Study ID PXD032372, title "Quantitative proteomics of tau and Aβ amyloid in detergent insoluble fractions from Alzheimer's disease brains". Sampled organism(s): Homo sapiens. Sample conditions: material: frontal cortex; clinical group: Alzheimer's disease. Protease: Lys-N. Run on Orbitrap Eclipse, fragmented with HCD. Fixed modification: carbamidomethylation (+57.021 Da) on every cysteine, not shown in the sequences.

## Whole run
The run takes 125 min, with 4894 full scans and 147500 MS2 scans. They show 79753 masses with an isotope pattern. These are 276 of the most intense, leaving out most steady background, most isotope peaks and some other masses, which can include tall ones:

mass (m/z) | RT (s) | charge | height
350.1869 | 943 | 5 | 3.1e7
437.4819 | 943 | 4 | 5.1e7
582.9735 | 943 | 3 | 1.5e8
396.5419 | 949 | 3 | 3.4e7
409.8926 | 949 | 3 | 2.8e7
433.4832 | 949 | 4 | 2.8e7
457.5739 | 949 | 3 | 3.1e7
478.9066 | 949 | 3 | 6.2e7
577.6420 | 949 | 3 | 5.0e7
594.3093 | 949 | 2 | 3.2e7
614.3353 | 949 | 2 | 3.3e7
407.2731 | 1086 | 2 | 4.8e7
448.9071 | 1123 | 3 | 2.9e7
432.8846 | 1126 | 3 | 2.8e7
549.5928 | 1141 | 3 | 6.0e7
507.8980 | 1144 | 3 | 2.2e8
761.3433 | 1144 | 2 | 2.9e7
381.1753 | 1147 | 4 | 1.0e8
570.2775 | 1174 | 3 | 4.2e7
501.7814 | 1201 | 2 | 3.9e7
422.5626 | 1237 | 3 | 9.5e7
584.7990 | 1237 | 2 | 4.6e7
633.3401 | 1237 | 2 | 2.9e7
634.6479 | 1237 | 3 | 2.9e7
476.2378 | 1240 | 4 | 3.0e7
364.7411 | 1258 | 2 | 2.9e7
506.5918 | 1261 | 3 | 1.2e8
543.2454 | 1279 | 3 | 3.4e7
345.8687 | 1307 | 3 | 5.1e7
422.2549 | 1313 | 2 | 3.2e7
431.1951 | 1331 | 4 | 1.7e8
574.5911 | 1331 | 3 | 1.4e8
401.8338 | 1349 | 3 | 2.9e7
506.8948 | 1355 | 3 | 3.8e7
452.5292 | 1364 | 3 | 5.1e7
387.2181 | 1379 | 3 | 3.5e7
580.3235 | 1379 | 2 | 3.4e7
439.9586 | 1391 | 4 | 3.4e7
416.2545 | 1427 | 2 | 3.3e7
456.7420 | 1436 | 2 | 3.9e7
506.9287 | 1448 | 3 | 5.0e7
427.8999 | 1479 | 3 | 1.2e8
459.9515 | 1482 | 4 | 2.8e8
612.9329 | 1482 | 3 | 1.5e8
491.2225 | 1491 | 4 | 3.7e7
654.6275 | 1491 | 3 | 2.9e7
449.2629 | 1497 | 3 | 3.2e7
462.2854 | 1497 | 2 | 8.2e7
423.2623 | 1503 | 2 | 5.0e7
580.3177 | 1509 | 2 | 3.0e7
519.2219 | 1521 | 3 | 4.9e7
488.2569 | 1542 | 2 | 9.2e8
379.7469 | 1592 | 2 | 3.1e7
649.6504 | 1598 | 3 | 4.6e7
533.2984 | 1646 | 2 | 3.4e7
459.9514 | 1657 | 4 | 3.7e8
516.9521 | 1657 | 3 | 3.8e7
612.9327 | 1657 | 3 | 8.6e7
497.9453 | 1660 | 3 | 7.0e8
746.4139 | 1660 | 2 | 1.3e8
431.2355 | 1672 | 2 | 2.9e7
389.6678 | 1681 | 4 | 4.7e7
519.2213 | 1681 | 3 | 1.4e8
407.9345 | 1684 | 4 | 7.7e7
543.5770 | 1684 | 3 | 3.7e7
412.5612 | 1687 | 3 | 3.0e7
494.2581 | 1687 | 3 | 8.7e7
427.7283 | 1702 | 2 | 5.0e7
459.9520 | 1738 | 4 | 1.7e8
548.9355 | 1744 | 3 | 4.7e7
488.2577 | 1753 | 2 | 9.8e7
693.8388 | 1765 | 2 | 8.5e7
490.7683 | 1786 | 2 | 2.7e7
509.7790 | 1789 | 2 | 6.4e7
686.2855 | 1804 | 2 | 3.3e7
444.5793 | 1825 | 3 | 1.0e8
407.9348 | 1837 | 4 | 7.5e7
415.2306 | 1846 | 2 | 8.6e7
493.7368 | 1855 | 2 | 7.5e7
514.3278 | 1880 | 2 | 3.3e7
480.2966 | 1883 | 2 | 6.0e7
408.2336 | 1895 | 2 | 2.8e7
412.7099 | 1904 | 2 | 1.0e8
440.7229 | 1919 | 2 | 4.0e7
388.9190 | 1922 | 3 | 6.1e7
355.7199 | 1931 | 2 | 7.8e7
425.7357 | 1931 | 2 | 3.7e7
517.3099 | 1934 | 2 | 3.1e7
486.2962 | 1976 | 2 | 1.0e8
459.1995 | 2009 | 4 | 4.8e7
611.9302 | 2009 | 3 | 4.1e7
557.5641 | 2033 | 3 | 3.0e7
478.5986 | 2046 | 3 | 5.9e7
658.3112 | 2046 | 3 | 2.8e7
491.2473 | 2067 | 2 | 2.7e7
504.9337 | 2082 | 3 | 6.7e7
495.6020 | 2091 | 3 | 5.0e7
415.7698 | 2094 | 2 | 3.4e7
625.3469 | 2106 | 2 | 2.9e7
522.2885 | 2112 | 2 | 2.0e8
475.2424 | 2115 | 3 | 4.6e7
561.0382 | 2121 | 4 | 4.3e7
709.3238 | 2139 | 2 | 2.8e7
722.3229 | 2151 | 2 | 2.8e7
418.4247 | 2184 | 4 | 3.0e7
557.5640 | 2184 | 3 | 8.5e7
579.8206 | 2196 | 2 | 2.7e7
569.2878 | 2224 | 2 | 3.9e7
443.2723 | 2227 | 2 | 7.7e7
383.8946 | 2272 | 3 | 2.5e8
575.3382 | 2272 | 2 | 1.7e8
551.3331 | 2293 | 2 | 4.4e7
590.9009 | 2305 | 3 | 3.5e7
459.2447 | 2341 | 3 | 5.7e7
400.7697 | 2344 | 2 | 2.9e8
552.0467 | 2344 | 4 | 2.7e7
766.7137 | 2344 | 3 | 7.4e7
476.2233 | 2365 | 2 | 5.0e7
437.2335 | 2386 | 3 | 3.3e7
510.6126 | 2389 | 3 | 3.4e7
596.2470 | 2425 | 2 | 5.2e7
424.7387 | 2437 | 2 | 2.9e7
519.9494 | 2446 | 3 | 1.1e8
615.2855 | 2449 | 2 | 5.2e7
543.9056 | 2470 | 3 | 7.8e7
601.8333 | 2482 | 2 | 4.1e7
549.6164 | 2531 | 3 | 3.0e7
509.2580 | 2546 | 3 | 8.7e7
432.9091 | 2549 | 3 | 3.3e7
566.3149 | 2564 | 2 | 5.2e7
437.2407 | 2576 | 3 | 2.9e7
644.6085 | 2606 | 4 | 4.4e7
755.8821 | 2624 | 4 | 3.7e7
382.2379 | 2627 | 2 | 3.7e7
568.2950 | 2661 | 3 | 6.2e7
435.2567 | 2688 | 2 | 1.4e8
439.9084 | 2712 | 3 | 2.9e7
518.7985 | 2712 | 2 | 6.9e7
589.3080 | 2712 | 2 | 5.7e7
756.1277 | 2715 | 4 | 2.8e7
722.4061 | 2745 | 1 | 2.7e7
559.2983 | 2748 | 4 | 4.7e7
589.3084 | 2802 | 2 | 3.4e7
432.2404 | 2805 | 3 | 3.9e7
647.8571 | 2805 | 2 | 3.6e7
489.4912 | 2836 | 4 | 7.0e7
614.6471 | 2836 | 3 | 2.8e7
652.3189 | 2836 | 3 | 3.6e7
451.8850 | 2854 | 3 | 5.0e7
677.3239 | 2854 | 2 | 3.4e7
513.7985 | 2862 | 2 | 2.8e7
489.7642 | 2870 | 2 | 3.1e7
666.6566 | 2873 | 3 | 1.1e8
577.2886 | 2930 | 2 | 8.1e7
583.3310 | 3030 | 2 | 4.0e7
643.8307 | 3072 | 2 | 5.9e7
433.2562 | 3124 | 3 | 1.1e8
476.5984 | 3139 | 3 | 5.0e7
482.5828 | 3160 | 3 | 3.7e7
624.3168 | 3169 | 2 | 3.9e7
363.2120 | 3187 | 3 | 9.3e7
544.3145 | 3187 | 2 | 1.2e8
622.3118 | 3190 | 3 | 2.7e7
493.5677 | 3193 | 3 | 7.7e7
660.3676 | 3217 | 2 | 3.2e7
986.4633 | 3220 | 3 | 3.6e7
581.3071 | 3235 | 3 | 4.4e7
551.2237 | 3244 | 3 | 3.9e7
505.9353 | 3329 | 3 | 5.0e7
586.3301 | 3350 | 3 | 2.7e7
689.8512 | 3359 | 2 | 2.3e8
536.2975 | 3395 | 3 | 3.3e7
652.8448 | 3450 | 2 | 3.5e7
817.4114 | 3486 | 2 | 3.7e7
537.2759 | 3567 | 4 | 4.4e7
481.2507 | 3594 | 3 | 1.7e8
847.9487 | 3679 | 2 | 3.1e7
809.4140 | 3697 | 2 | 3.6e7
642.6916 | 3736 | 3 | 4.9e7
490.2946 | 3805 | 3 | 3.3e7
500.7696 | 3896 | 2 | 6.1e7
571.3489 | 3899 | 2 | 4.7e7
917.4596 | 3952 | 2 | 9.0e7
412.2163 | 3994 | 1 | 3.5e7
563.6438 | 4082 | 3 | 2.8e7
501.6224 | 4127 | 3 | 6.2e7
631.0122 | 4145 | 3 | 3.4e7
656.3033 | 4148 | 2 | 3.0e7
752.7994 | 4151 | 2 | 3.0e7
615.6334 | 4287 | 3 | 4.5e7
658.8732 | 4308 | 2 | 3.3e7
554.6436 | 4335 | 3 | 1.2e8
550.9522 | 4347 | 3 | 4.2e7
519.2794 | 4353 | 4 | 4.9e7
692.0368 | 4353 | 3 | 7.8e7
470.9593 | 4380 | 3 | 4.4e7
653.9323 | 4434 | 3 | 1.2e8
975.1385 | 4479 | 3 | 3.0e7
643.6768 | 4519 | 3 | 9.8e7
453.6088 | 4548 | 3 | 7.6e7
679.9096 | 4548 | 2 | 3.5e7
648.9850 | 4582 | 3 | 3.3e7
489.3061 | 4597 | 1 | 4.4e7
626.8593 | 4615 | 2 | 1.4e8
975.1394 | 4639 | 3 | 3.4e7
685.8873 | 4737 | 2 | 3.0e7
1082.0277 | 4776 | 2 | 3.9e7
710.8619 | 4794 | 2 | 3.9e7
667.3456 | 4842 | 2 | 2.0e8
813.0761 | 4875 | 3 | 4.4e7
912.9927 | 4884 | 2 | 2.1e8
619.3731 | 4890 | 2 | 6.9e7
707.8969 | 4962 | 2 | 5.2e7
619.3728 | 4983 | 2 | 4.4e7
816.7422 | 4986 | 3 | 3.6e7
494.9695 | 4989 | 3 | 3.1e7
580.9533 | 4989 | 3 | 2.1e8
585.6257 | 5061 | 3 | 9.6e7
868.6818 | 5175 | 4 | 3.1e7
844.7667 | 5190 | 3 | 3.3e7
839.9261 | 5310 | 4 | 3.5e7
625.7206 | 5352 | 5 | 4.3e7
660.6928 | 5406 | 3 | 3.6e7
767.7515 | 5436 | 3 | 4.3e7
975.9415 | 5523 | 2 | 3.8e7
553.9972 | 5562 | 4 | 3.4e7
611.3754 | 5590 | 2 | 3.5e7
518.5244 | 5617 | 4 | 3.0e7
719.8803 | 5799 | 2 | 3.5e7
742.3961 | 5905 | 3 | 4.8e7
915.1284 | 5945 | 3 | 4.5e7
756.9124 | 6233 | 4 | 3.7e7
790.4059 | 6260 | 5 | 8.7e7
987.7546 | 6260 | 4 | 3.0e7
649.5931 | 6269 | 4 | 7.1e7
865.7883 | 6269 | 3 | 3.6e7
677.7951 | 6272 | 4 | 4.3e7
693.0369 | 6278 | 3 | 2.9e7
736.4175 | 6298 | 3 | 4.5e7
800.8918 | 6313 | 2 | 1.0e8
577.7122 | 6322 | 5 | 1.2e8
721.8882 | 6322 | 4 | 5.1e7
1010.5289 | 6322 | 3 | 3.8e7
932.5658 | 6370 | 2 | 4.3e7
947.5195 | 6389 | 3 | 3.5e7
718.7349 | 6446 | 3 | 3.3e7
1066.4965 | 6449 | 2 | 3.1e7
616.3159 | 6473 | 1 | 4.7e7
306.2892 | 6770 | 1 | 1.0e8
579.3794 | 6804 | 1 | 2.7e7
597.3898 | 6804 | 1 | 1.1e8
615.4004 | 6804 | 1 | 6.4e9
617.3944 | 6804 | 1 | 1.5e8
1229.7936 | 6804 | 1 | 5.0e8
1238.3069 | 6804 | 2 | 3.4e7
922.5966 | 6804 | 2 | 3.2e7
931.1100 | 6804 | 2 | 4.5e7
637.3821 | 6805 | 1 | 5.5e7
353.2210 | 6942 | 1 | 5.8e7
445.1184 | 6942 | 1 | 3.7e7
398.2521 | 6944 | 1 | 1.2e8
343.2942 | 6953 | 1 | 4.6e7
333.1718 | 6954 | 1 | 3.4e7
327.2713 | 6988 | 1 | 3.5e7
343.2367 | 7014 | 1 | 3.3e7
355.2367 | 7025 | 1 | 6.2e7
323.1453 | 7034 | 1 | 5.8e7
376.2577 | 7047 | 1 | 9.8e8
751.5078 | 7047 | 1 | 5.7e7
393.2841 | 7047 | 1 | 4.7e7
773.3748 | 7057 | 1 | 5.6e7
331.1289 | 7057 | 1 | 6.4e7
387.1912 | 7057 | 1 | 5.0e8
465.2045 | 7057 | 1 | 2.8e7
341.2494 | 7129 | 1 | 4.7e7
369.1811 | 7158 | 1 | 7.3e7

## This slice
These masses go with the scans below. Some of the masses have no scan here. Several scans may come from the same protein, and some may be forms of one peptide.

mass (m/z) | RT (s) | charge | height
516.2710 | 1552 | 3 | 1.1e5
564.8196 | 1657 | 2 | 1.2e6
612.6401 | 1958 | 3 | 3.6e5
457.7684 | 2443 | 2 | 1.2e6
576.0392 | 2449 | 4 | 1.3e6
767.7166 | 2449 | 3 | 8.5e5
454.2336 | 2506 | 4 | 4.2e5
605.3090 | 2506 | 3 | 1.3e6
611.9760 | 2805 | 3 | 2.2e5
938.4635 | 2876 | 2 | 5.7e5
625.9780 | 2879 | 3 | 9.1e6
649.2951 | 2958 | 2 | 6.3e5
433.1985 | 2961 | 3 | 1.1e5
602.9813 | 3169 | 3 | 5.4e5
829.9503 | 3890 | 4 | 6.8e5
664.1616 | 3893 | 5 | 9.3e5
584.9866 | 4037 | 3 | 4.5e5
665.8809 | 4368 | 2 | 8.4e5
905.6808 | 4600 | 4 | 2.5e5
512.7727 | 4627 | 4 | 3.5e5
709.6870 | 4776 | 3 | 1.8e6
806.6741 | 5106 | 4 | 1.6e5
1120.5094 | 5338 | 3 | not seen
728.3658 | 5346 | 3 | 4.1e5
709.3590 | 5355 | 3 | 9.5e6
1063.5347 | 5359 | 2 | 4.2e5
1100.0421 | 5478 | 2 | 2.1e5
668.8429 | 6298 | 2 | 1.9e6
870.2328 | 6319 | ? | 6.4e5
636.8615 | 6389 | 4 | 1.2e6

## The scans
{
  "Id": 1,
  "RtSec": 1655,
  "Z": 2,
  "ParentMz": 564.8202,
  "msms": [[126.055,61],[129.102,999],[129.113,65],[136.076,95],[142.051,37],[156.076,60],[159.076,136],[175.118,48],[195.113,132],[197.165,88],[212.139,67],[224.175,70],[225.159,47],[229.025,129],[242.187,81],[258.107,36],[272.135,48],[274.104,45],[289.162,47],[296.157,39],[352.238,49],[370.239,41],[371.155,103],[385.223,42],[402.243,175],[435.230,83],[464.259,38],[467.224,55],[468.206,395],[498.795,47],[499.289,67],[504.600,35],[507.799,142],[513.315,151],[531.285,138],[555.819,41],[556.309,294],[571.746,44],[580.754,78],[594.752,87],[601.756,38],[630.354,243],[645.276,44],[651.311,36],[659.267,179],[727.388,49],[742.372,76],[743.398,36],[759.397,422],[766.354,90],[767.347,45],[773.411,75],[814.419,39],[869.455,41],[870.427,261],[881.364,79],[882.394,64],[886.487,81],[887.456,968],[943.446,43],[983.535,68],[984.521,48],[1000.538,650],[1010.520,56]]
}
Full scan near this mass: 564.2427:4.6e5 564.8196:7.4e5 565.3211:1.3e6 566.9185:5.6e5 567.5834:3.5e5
Top candidate: KLQEVEIRN (0.99)
Source protein: Homer protein homolog 1 (HOMER1, Q86YM7)
Matched peaks: 289.162 y(2), 402.243 y(3), 531.285 y(4), 630.354 y(5), 759.397 y(6), 887.456 y(7), 1000.538 y(8), 242.187 b(2), 370.239 b(3), 499.289 b(4), 727.388 b(6), 498.795 b(8)^2, 272.135 y(2)-NH3, 385.223 y(3)-NH3, 742.372 y(6)-NH3, 869.455 y(7)-H2O, 870.427 y(7)-NH3, 435.230 y(7)-H2O^2, 224.175 b(2)-H2O, 225.159 b(2)-NH3, 352.238 b(3)-H2O, 555.819 precursor-H2O^2, 556.309 precursor-NH3^2, 258.107 int. QE, 129.113 imm R

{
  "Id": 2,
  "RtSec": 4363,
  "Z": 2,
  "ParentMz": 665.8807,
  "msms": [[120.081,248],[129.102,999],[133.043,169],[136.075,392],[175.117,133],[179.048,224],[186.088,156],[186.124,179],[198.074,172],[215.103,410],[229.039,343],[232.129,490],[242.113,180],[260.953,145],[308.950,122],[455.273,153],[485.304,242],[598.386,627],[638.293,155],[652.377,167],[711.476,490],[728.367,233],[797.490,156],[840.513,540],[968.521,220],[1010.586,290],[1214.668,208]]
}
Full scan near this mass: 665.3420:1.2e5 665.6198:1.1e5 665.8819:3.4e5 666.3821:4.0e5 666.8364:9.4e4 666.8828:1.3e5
Top candidate: KLTAALLESTANV (0.90)
Source protein: Homer protein homolog 1 (HOMER1, Q86YM7)
Matched peaks: 232.129 y(2), 485.304 b(5), 598.386 b(6), 711.476 b(7), 840.513 b(8), 215.103 y(2)-NH3, 455.273 b(9)-H2O^2, 1010.586 b(10)-H2O, 186.088 int. AN

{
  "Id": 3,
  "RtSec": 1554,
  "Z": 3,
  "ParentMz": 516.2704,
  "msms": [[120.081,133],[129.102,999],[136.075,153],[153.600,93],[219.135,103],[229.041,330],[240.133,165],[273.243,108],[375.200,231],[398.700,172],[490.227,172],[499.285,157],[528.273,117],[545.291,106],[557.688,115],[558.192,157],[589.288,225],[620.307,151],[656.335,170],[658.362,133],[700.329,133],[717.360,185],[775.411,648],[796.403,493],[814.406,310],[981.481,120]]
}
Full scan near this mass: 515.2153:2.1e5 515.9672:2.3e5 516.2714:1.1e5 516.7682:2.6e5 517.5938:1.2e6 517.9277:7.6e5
Top candidate: KRMIETAQVDERA (0.90)
Source protein: Ras-related protein Rab-21 (RAB21, Q9UL25)
Matched peaks: 375.200 y(3), 490.227 y(4), 589.288 y(5), 717.360 y(6), 658.362 b(5), 700.329 y(6)-NH3

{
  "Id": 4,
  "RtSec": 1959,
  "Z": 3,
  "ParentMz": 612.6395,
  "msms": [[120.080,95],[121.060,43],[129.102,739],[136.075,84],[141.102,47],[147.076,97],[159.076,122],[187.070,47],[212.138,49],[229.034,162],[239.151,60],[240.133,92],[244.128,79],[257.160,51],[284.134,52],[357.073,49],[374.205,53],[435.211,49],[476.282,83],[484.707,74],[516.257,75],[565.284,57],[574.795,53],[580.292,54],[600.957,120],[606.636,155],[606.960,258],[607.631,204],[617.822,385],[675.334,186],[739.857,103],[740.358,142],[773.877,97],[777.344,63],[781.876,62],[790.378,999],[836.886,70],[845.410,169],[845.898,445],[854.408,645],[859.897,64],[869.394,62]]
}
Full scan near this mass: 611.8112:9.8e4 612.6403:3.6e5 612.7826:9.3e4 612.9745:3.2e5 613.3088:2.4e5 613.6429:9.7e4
Top candidate: KQTEDSLASERDRLTS (0.90)
Source protein: Kinectin (KTN1, Q86UP2)
Matched peaks: 476.282 y(4), 374.205 y(6)^2, 617.822 y(11)^2, 675.334 y(12)^2, 739.857 y(13)^2, 790.378 y(14)^2, 854.408 y(15)^2, 257.160 b(2), 244.128 b(4)^2, 845.410 y(15)-H2O^2, 845.898 y(15)-NH3^2, 239.151 b(2)-H2O, 240.133 b(2)-NH3, 120.080 b(2)-H2O^2, 606.636 precursor-H2O^3, 606.960 precursor-NH3^3, 159.076 int. AS, 740.358 y(13)^2+i

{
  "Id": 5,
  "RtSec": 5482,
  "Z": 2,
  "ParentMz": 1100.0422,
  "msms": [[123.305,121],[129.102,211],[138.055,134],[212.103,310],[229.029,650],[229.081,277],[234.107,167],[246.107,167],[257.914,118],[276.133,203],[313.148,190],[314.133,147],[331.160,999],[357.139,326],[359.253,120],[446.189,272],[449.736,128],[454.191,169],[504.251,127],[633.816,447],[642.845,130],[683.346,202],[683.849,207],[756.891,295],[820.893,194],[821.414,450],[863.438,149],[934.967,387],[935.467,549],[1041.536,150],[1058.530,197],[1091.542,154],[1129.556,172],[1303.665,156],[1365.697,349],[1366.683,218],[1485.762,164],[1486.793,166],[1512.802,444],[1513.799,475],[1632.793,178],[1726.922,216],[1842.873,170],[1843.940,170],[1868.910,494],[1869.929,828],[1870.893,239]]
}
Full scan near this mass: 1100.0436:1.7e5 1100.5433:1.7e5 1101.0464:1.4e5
Top candidate: [Acetyl]-GEQPIFSTRAHVFQIDPNT (0.99)
Source protein: Homer protein homolog 1 (HOMER1, Q86YM7)
Matched peaks: 234.107 y(2), 331.160 y(3), 446.189 y(4), 1485.762 y(13), 1632.793 y(14), 229.081 b(2), 357.139 b(3), 454.191 b(4), 1058.530 b(9), 1129.556 b(10), 633.816 b(11)^2, 1365.697 b(12), 683.346 b(12)^2, 756.891 b(13)^2, 1868.910 b(16), 934.967 b(16)^2, 313.148 y(3)-H2O, 314.133 y(3)-NH3, 1041.536 y(18)-H2O^2, 1091.542 precursor-NH3^2, 212.103 int. PN, 276.133 int. FQ, 683.849 b(12)^2+i, 935.467 b(16)^2+i

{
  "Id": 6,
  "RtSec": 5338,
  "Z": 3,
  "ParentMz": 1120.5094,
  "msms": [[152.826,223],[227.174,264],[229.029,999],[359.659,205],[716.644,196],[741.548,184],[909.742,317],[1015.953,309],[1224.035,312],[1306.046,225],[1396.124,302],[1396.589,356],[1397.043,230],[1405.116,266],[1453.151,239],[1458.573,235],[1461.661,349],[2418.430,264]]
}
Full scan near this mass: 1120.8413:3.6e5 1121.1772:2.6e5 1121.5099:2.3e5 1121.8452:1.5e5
Top candidate: no peptide assigned

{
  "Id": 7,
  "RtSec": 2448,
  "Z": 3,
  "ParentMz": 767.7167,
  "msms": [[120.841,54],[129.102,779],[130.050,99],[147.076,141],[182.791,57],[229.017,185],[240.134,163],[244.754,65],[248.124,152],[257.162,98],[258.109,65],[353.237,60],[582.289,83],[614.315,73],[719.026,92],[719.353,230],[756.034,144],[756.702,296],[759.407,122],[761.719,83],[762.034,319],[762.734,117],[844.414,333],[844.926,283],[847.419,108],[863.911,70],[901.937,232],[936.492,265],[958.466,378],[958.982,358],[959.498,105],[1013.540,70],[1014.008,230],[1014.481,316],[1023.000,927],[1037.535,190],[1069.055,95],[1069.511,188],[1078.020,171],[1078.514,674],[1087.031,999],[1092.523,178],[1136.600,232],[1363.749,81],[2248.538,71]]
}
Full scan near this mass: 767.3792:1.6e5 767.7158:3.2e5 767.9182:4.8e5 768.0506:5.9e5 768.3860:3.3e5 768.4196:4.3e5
Top candidate: KQEIDNARELQEQRDSLTQ (0.90)
Source protein: Homer protein homolog 1 (HOMER1, Q86YM7)
Matched peaks: 147.076 y(1), 248.124 y(2), 847.419 y(7), 844.414 y(14)^2, 901.937 y(15)^2, 958.466 y(16)^2, 1023.000 y(17)^2, 1087.031 y(18)^2, 257.162 b(2), 614.315 b(5), 1078.020 b(18)^2, 130.050 y(1)-NH3, 1014.008 y(17)-H2O^2, 1014.481 y(17)-NH3^2, 1078.514 y(18)-NH3^2, 240.134 b(2)-NH3, 719.353 b(12)-NH3^2, 1069.055 b(18)-H2O^2, 1069.511 b(18)-NH3^2, 761.719 precursor-H2O^3, 762.034 precursor-NH3^3, 258.109 int. QE

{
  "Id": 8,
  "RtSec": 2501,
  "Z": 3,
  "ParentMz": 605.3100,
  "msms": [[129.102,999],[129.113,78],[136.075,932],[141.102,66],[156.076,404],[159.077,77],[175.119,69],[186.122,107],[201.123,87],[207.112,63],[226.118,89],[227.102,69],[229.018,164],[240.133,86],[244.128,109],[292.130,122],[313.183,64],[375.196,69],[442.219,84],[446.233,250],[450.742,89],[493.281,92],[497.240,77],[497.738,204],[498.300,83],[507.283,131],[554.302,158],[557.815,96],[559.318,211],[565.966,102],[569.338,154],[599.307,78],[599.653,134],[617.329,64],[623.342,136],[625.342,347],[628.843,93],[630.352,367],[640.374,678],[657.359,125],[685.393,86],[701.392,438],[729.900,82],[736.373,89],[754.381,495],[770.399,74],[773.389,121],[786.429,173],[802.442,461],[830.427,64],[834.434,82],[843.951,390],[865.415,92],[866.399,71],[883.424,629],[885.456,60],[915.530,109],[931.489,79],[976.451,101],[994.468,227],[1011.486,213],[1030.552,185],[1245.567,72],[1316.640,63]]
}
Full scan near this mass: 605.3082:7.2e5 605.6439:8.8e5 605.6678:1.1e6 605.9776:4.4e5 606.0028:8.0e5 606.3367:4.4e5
Top candidate: KQQLAAYQEEAERLH (0.99)
Source protein: Homer protein homolog 1 (HOMER1, Q86YM7)
Matched peaks: 156.076 y(1), 554.302 y(4), 625.342 y(5), 754.381 y(6), 883.424 y(7), 442.219 y(7)^2, 1011.486 y(8), 1245.567 y(10), 1316.640 y(11), 498.300 b(4), 569.338 b(5), 640.374 b(6), 931.489 b(8), 773.389 b(13)^2, 736.373 y(6)-H2O, 865.415 y(7)-H2O, 866.399 y(7)-NH3, 994.468 y(8)-NH3, 497.240 y(8)-H2O^2, 497.738 y(8)-NH3^2, 240.133 b(2)-NH3, 623.342 b(6)-NH3, 786.429 b(7)-NH3, 599.307 precursor-H2O^3, 292.130 int. YQ, 313.183 int. QLA, 129.113 imm R, 136.075 imm Y
Apparently also in the isolation window: KDIDGKKDITAALAAER (3+), giving 175.119 y(1), 244.128 b(2), 375.196 y(3), 446.233 y(4), 559.318 y(5), 630.352 y(6), 701.392 y(7), 802.442 y(8), 1030.552 y(10)

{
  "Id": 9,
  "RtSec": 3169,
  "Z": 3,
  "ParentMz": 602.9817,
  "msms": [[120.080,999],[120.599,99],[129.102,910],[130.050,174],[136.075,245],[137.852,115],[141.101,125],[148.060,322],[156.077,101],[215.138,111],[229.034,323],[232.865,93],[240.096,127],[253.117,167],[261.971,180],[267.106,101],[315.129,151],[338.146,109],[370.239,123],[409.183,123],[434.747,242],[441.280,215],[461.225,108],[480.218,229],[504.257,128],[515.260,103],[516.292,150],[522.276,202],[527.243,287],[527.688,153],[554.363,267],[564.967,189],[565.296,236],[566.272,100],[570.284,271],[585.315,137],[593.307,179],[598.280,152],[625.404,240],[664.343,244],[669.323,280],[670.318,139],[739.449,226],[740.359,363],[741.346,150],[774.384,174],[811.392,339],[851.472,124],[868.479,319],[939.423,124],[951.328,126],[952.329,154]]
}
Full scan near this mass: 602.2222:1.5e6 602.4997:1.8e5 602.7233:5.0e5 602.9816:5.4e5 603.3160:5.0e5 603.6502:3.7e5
Top candidate: KLQALANEQAAAAHELE (0.99)
Source protein: Kinectin (KTN1, Q86UP2)
Matched peaks: 148.060 y(1), 527.243 y(4), 598.280 y(5), 669.323 y(6), 740.359 y(7), 811.392 y(8), 370.239 b(3), 441.280 b(4), 554.363 b(5), 625.404 b(6), 739.449 b(7), 868.479 b(8), 434.747 b(8)^2, 130.050 y(1)-H2O, 461.225 y(9)-H2O^2, 774.384 y(15)-H2O^2, 851.472 b(8)-NH3, 315.129 int. ANE, 338.146 int. AHE, 409.183 int. AAHE

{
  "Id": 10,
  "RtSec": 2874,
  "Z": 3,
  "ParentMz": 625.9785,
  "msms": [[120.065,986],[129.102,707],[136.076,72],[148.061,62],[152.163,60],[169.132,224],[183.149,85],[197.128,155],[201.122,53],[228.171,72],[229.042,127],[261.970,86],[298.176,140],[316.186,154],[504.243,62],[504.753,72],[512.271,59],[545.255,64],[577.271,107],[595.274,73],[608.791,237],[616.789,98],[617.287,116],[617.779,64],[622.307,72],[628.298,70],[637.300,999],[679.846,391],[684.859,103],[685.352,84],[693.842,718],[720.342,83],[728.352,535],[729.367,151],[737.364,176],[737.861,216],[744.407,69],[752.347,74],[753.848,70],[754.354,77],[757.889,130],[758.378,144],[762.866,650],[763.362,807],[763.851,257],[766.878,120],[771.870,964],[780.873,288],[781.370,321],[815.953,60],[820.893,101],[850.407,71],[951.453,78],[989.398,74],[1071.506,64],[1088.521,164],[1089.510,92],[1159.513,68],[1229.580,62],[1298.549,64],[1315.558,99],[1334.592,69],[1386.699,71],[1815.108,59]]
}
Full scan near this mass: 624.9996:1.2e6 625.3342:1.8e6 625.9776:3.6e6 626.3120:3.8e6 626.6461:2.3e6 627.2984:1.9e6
Top candidate: KVYACEVTHQGLSSPVT (0.99)
Source protein: Immunoglobulin kappa constant (IGKC, P01834) (or a close relative)
Matched peaks: 120.065 y(1), 316.186 y(3), 228.171 b(2), 622.307 b(5), 850.407 b(7), 951.453 b(8), 1088.521 b(9), 608.791 b(10)^2, 637.300 b(11)^2, 1386.699 b(12), 693.842 b(12)^2, 737.364 b(13)^2, 780.873 b(14)^2, 201.122 y(2)-H2O, 298.176 y(3)-H2O, 504.753 y(10)-H2O^2, 1071.506 b(9)-NH3, 628.298 b(11)-H2O^2, 728.352 b(13)-H2O^2, 771.870 b(14)-H2O^2, 820.893 b(15)-NH3^2, 169.132 int. PV-CO, 197.128 int. PV, 136.076 imm Y, 737.861 b(13)^2+i, 781.370 b(14)^2+i

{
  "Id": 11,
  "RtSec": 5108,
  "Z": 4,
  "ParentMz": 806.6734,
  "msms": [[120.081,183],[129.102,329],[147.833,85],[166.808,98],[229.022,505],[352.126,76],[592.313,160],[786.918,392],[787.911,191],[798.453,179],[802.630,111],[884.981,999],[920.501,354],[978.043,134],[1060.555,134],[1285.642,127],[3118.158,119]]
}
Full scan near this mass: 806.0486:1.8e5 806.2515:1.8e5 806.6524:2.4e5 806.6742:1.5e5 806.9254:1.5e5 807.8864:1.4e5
Top candidate: KLSDALAVEDDQVAPVPLNVVETSSSVRER (0.60)
Source protein: Kinectin (KTN1, Q86UP2), if the peptide is right
Matched peaks: 786.918 y(14)^2, 884.981 y(16)^2, 920.501 y(17)^2, 1285.642 b(12)

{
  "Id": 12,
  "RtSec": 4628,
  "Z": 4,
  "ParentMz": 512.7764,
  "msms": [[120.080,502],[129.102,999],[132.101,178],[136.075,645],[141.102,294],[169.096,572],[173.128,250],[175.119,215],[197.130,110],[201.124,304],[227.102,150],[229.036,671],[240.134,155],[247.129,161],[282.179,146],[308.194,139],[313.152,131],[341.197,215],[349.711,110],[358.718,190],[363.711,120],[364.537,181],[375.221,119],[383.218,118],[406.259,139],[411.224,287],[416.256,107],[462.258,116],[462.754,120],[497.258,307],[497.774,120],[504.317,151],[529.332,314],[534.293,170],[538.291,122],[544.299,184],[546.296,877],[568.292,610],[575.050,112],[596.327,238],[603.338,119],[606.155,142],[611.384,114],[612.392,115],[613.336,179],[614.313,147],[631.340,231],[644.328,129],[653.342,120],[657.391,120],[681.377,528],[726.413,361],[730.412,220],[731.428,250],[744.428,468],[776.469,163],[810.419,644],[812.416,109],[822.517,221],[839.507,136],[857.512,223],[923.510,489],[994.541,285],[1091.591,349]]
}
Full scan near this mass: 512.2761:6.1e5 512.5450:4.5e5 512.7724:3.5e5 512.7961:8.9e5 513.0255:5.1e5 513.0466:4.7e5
Top candidate: unassigned
Some peaks fit a peptide that may have been co-isolated: KISSIQSIVPALEIANAHR (4+), giving 175.119 y(1), 497.258 y(4), 529.332 b(5), 568.292 y(5), 657.391 b(6), 681.377 y(6), 744.428 b(7), 810.419 y(7), 857.512 b(8), 923.510 y(8), 994.541 y(9), 1091.591 y(10)

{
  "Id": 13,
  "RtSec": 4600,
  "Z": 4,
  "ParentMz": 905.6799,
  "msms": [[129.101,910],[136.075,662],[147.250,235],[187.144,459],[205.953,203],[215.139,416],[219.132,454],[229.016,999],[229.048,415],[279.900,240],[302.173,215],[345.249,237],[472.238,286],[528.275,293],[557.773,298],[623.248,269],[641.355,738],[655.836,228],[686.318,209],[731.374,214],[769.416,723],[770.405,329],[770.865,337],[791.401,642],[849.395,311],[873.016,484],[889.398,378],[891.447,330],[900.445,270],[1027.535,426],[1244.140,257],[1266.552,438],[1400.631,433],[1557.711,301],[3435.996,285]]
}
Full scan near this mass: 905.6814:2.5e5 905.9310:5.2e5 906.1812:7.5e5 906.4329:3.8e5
Top candidate: KVDNALQSGNSQESVTEQDSKDSTYSLSSTLTLS (0.60)
Source protein: Immunoglobulin kappa constant (IGKC, P01834) (or a close relative), if the peptide is right
Matched peaks: 219.132 y(2), 528.275 b(5), 641.355 b(6), 769.416 b(7), 557.773 b(11)^2, 686.318 b(13)^2, 302.173 y(3)-H2O, 770.865 b(15)-NH3^2, 1266.552 b(24)-NH3^2, 136.075 imm Y

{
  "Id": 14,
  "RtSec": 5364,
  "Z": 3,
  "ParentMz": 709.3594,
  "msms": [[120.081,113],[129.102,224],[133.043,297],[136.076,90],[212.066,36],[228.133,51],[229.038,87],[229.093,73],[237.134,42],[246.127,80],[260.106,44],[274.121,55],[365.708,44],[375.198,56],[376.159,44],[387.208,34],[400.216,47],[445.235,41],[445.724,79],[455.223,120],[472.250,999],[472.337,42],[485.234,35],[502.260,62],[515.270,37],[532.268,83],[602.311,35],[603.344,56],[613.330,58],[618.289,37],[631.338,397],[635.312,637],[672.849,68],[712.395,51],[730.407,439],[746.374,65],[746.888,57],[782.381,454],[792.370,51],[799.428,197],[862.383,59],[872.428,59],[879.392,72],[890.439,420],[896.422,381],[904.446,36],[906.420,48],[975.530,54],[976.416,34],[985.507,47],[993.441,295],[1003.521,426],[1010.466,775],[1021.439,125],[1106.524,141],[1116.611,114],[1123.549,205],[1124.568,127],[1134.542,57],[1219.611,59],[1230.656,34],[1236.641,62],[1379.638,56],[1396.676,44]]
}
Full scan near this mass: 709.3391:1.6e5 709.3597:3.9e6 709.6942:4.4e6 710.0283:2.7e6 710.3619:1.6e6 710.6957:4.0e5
Top candidate: KSGTASVVCLLNNFYPREA (0.99)
Source protein: Immunoglobulin kappa constant (IGKC, P01834) (or a close relative)
Matched peaks: 375.198 y(3), 472.250 y(4), 635.312 y(5), 782.381 y(6), 896.422 y(7), 1010.466 y(8), 1123.549 y(9), 1236.641 y(10), 1396.676 y(11), 445.235 b(5), 532.268 b(6), 631.338 b(7), 730.407 b(8), 365.708 b(8)^2, 890.439 b(9), 445.724 b(9)^2, 1003.521 b(10), 502.260 b(10)^2, 1116.611 b(11), 1230.656 b(12), 672.849 b(13)^2, 746.374 b(14)^2, 455.223 y(4)-NH3, 618.289 y(5)-NH3, 879.392 y(7)-NH3, 993.441 y(8)-NH3, 1106.524 y(9)-NH3, 1219.611 y(10)-NH3, 1379.638 y(11)-NH3, 613.330 b(7)-H2O, 712.395 b(8)-H2O, 872.428 b(9)-H2O, 985.507 b(10)-H2O, 603.344 a(7), 975.530 a(10), 228.133 int. LN, 229.093 int. NN, 246.127 int. CL-CO, 260.106 int. VC, 274.121 int. CL, 376.159 int. NNF, 387.208 int. CLL, 120.081 imm F, 133.043 imm C(cam), 136.076 imm Y

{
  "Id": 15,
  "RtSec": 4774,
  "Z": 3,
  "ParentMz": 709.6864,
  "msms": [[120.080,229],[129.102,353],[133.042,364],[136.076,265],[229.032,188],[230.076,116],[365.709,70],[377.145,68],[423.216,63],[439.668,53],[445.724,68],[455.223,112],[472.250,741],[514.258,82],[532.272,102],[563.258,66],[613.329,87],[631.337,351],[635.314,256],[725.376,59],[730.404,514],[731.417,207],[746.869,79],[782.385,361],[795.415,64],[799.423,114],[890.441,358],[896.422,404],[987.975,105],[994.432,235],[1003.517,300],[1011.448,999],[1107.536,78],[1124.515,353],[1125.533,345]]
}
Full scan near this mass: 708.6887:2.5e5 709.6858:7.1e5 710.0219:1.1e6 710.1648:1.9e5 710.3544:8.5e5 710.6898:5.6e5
Compared with scan 14, the neutral mass is about 0.98 Da heavier. The peaks in common include scan 14's b(8)^2, b(9), b(9)^2, b(10), y(4), y(5), y(6) and y(7). Moved by the same mass, divided by the ion's charge: scan 14's b(14)^2 to 746.869, y(8) to 1011.448, y(9) to 1124.515.
Top candidate: KSGTASVVCLLN[Deamidated]NFYPREA (0.95)
Source protein: Immunoglobulin kappa constant (IGKC, P01834) (or a close relative)
Matched peaks: 472.250 y(4), 635.314 y(5), 782.385 y(6), 896.422 y(7), 1011.448 y(8), 1124.515 y(9), 532.272 b(6), 631.337 b(7), 730.404 b(8), 365.709 b(8)^2, 890.441 b(9), 445.724 b(9)^2, 1003.517 b(10), 746.869 b(14)^2, 455.223 y(4)-NH3, 994.432 y(8)-NH3, 514.258 b(6)-H2O, 613.329 b(7)-H2O, 230.076 int. N[Deamidated]N, 377.145 int. N[Deamidated]NF, 120.080 imm F, 133.042 imm C(cam), 136.076 imm Y

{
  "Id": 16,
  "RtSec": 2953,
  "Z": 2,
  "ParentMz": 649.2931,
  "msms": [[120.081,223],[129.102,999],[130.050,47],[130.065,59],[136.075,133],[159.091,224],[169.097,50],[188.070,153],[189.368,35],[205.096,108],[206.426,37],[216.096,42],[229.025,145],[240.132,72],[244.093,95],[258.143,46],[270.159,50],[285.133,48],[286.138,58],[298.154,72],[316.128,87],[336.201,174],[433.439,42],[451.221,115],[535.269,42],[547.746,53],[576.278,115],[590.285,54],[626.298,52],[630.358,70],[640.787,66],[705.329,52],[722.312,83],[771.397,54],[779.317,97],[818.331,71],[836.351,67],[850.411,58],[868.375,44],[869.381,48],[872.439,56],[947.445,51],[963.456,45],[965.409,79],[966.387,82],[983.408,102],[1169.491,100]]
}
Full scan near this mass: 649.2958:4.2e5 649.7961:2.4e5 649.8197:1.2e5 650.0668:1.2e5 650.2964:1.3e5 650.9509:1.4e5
Top candidate: KWDYEKNEW (0.99)
Source protein: Cytochrome c oxidase subunit 4 isoform 1, mitochondrial (COX4I1, P13073)
Matched peaks: 205.096 y(1), 576.278 y(4), 705.329 y(5), 868.375 y(6), 983.408 y(7), 1169.491 y(8), 722.312 b(5), 850.411 b(6), 316.128 y(2)-H2O, 965.409 y(7)-H2O, 966.387 y(7)-NH3, 298.154 b(2)-NH3, 640.787 precursor-NH3^2, 136.075 imm Y, 159.091 imm W, 869.381 y(6)+i

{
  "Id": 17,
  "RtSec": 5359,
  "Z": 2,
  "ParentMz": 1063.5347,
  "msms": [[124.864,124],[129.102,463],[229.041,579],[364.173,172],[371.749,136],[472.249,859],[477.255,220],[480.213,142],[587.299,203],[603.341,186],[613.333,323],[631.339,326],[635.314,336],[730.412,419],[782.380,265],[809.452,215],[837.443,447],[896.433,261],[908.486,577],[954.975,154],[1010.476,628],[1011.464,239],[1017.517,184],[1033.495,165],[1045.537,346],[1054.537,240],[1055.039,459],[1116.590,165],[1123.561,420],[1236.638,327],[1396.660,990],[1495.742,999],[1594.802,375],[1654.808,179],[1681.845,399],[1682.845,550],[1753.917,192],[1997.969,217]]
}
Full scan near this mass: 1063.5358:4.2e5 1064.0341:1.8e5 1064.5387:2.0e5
Same neutral mass as scan 14, in a different charge state and at about the same time. The peaks in common include scan 14's y(4), y(5), y(6), y(7), y(8), y(9), y(10) and y(11).
Top candidate: KSGTASVVCLLNNFYPREA (0.99)
Source protein: Immunoglobulin kappa constant (IGKC, P01834) (or a close relative)
Matched peaks: 472.249 y(4), 635.314 y(5), 782.380 y(6), 896.433 y(7), 1010.476 y(8), 1123.561 y(9), 1236.638 y(10), 1396.660 y(11), 1495.742 y(12), 1594.802 y(13), 1681.845 y(14), 1997.969 y(18), 631.339 b(7), 730.412 b(8), 1116.590 b(11), 1654.808 b(15), 613.333 b(7)-H2O, 603.341 a(7), 1054.537 precursor-H2O^2, 1055.039 precursor-NH3^2, 1682.845 y(14)+i

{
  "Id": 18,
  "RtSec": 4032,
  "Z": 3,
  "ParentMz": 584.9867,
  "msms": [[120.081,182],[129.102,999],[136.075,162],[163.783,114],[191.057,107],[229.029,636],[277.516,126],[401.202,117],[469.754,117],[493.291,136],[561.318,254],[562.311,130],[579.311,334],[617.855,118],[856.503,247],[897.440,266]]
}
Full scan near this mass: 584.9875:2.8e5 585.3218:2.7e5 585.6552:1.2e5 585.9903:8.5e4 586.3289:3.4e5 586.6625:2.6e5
Top candidate: KGELTTLIHQLQEKD (0.90)
Source protein: Kinectin (KTN1, Q86UP2)
Matched peaks: 897.440 y(7), 562.311 y(9)^2, 856.503 b(8), 561.318 b(10)^2, 617.855 b(11)^2, 579.311 precursor-NH3^3, 401.202 int. GELT

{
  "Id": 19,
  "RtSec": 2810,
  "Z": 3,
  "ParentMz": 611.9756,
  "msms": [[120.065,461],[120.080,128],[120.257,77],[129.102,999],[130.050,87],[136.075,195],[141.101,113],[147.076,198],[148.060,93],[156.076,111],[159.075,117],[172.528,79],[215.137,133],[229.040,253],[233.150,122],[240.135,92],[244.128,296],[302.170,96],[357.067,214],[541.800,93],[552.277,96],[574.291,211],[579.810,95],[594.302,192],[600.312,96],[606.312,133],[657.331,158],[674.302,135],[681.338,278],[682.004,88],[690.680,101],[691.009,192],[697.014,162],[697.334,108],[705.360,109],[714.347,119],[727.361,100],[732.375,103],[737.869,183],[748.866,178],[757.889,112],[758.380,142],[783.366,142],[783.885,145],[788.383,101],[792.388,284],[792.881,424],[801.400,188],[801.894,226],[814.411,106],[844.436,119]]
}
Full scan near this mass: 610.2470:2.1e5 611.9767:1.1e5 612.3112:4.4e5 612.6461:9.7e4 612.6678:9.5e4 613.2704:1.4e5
Top candidate: KEEELNAIRTENSSLT (0.90)
Source protein: Kinectin (KTN1, Q86UP2)
Matched peaks: 120.065 y(1), 233.150 y(2), 657.331 b(11)^2, 714.347 b(12)^2, 757.889 b(13)^2, 801.400 b(14)^2, 215.137 y(2)-H2O, 302.170 y(3)-H2O, 594.302 y(11)-H2O^2, 240.135 b(2)-H2O, 705.360 b(12)-H2O^2, 748.866 b(13)-H2O^2, 792.388 b(14)-H2O^2, 792.881 b(14)-NH3^2, 606.312 precursor-NH3^3, 801.894 b(14)^2+i

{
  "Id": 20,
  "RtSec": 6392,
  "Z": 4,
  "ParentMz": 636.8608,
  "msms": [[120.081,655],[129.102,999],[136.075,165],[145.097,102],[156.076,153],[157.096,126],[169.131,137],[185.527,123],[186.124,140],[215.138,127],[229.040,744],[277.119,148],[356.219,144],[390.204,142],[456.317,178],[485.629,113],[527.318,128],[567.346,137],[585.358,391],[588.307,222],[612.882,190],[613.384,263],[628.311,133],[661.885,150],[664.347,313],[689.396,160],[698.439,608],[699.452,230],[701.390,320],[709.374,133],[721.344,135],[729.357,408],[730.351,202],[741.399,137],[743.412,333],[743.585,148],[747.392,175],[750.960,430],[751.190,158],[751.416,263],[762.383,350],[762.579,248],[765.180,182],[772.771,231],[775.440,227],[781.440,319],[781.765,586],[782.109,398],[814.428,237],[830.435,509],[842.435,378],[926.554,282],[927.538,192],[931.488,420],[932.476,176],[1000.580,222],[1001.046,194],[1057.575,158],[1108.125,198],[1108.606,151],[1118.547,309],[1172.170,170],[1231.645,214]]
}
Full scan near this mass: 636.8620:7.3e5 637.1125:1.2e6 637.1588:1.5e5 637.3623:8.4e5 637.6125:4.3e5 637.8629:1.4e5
Top candidate: KTLLEILDGKIFELTELRDNLA (0.99)
Source protein: Homer protein homolog 1 (HOMER1, Q86YM7)
Matched peaks: 588.307 y(5), 701.390 y(6), 830.435 y(7), 931.488 y(8), 781.440 y(13)^2, 456.317 b(4), 585.358 b(5), 698.439 b(6), 926.554 b(8), 612.882 b(11)^2, 743.412 b(19)^3, 567.346 b(5)-H2O, 356.219 int. LLE, 390.204 int. IFE, 120.081 imm F, 613.384 b(11)^2+i

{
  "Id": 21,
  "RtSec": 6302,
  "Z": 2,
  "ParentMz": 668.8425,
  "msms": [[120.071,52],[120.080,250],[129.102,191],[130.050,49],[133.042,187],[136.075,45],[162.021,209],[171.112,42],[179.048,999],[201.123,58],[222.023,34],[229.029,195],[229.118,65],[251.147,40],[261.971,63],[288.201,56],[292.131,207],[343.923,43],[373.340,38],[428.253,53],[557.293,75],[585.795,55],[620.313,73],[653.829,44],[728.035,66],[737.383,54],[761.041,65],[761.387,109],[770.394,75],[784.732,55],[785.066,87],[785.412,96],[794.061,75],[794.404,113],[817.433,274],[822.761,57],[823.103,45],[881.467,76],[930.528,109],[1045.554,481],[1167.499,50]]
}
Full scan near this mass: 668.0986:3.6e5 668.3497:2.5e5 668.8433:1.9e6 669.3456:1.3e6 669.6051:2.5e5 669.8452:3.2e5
Top candidate: KGIEELFLDLC (0.99)
Source protein: Ras-related protein Rab-21 (RAB21, Q9UL25)
Matched peaks: 179.048 y(1), 292.131 y(2), 428.253 b(4), 557.293 b(5), 817.433 b(7), 930.528 b(8), 1045.554 b(9), 171.112 int. GI, 201.123 int. LD-CO, 229.118 int. LD, 120.080 imm F, 133.042 imm C(cam)

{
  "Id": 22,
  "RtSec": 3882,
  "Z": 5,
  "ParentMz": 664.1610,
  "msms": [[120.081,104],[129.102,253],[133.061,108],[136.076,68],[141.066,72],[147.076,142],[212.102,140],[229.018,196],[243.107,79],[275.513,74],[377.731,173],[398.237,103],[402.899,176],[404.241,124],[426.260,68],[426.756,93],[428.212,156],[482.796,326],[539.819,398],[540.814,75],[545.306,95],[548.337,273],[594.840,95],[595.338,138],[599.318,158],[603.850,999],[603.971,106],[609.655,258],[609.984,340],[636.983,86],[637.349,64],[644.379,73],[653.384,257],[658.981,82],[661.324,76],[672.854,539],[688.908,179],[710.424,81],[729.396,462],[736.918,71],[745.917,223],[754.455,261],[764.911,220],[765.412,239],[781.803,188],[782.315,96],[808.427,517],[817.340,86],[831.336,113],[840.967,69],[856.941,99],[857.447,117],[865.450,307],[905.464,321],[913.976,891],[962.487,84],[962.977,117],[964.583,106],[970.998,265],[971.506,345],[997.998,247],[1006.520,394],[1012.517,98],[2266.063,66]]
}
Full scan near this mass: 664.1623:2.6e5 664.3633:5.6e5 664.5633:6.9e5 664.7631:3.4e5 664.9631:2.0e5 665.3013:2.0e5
Top candidate: KPRTVATPLNQVANPNSAIFGGARPREEVVQ (0.99)
Source protein: Eukaryotic translation initiation factor 4H (EIF4H, Q15056)
Matched peaks: 147.076 y(1), 599.318 y(11)^2, 672.854 y(12)^2, 729.396 y(13)^2, 764.911 y(14)^2, 808.427 y(15)^2, 865.450 y(16)^2, 913.976 y(17)^2, 609.655 y(17)^3, 970.998 y(18)^2, 1006.520 y(19)^2, 754.455 b(7), 377.731 b(7)^2, 426.260 b(8)^2, 964.583 b(9), 482.796 b(9)^2, 539.819 b(10)^2, 603.850 b(11)^2, 402.899 b(11)^3, 653.384 b(12)^2, 688.908 b(13)^2, 745.917 b(14)^2, 856.941 y(16)-NH3^2, 905.464 y(17)-NH3^2, 962.487 y(18)-NH3^2, 997.998 y(19)-NH3^2, 594.840 b(11)-H2O^2, 595.338 b(11)-NH3^2, 644.379 b(12)-H2O^2, 736.918 b(14)-H2O^2, 212.102 int. NP, 243.107 int. NQ, 120.081 imm F, 765.412 y(14)^2+i, 857.447 y(16)-NH3^2+i, 971.506 y(18)^2+i

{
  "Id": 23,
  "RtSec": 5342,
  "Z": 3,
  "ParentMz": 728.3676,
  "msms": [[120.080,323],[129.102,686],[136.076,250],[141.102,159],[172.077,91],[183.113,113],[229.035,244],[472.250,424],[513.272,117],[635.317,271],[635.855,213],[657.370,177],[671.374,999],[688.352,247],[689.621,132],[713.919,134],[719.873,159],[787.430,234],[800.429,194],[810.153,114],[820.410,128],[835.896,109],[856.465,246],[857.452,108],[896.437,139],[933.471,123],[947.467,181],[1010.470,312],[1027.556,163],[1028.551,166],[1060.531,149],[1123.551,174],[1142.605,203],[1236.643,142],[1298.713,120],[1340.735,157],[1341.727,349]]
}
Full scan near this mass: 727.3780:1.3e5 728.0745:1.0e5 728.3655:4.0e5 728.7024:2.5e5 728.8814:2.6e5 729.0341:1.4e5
Top candidate: unassigned

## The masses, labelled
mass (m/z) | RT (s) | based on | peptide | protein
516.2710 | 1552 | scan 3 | KRMIETAQVDERA | RAB21
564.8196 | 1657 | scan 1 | KLQEVEIRN | HOMER1
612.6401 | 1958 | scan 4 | KQTEDSLASERDRLTS | KTN1
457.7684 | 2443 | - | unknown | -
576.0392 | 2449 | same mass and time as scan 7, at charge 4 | KQEIDNARELQEQRDSLTQ | HOMER1
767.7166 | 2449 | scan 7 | KQEIDNARELQEQRDSLTQ | HOMER1
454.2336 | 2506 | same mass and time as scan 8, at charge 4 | KQQLAAYQEEAERLH | HOMER1
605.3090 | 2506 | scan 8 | KQQLAAYQEEAERLH | HOMER1
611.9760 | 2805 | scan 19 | KEEELNAIRTENSSLT | KTN1
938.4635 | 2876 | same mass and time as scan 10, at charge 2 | KVYACEVTHQGLSSPVT | IGKC (or a close relative)
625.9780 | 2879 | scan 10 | KVYACEVTHQGLSSPVT | IGKC (or a close relative)
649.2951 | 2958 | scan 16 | KWDYEKNEW | COX4I1
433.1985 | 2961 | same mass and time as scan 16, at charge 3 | KWDYEKNEW | COX4I1
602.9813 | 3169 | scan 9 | KLQALANEQAAAAHELE | KTN1
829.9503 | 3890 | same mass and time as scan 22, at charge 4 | KPRTVATPLNQVANPNSAIFGGARPREEVVQ | EIF4H
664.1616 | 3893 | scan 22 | KPRTVATPLNQVANPNSAIFGGARPREEVVQ | EIF4H
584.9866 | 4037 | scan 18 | KGELTTLIHQLQEKD | KTN1
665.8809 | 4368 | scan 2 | KLTAALLESTANV | HOMER1
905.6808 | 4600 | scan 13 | KVDNALQSGNSQESVTEQDSKDSTYSLSSTLTLS (uncertain) | IGKC (or a close relative), if the peptide is right
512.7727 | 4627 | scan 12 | unknown | -
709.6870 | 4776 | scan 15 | KSGTASVVCLLN[Deamidated]NFYPREA | IGKC (or a close relative)
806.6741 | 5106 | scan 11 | KLSDALAVEDDQVAPVPLNVVETSSSVRER (uncertain) | KTN1, if the peptide is right
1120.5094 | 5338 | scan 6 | unknown | -
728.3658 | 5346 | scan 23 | unknown | -
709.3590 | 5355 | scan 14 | KSGTASVVCLLNNFYPREA | IGKC (or a close relative)
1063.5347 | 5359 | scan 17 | KSGTASVVCLLNNFYPREA | IGKC (or a close relative)
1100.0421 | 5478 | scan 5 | [Acetyl]-GEQPIFSTRAHVFQIDPNT | HOMER1
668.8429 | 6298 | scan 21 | KGIEELFLDLC | RAB21
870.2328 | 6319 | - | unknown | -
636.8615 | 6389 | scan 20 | KTLLEILDGKIFELTELRDNLA | HOMER1

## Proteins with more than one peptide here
- Scans 1, 2, 5, 7, 8 and 20: 6 peptides of Homer protein homolog 1 (HOMER1, Q86YM7). These scans cover residues 2-20, 196-208, 212-226, 271-298 and 327-348 of its 354 residues.
- Scans 3 and 21: 2 peptides of Ras-related protein Rab-21 (RAB21, Q9UL25). These scans cover residues 167-190 of its 225 residues.
- Scans 4, 9, 18 and 19: 4 peptides of Kinectin (KTN1, Q86UP2). These scans cover residues 324-338, 617-632, 653-669 and 761-776 of its 1357 residues. Scan 11 may belong here too.
- Scans 10, 14, 15 and 17: 2 peptides of Immunoglobulin kappa constant (IGKC, P01834). These scans cover residues 19-37 and 83-99 of its 107 residues. Each could also come from a close relative. Scan 13 may belong here too.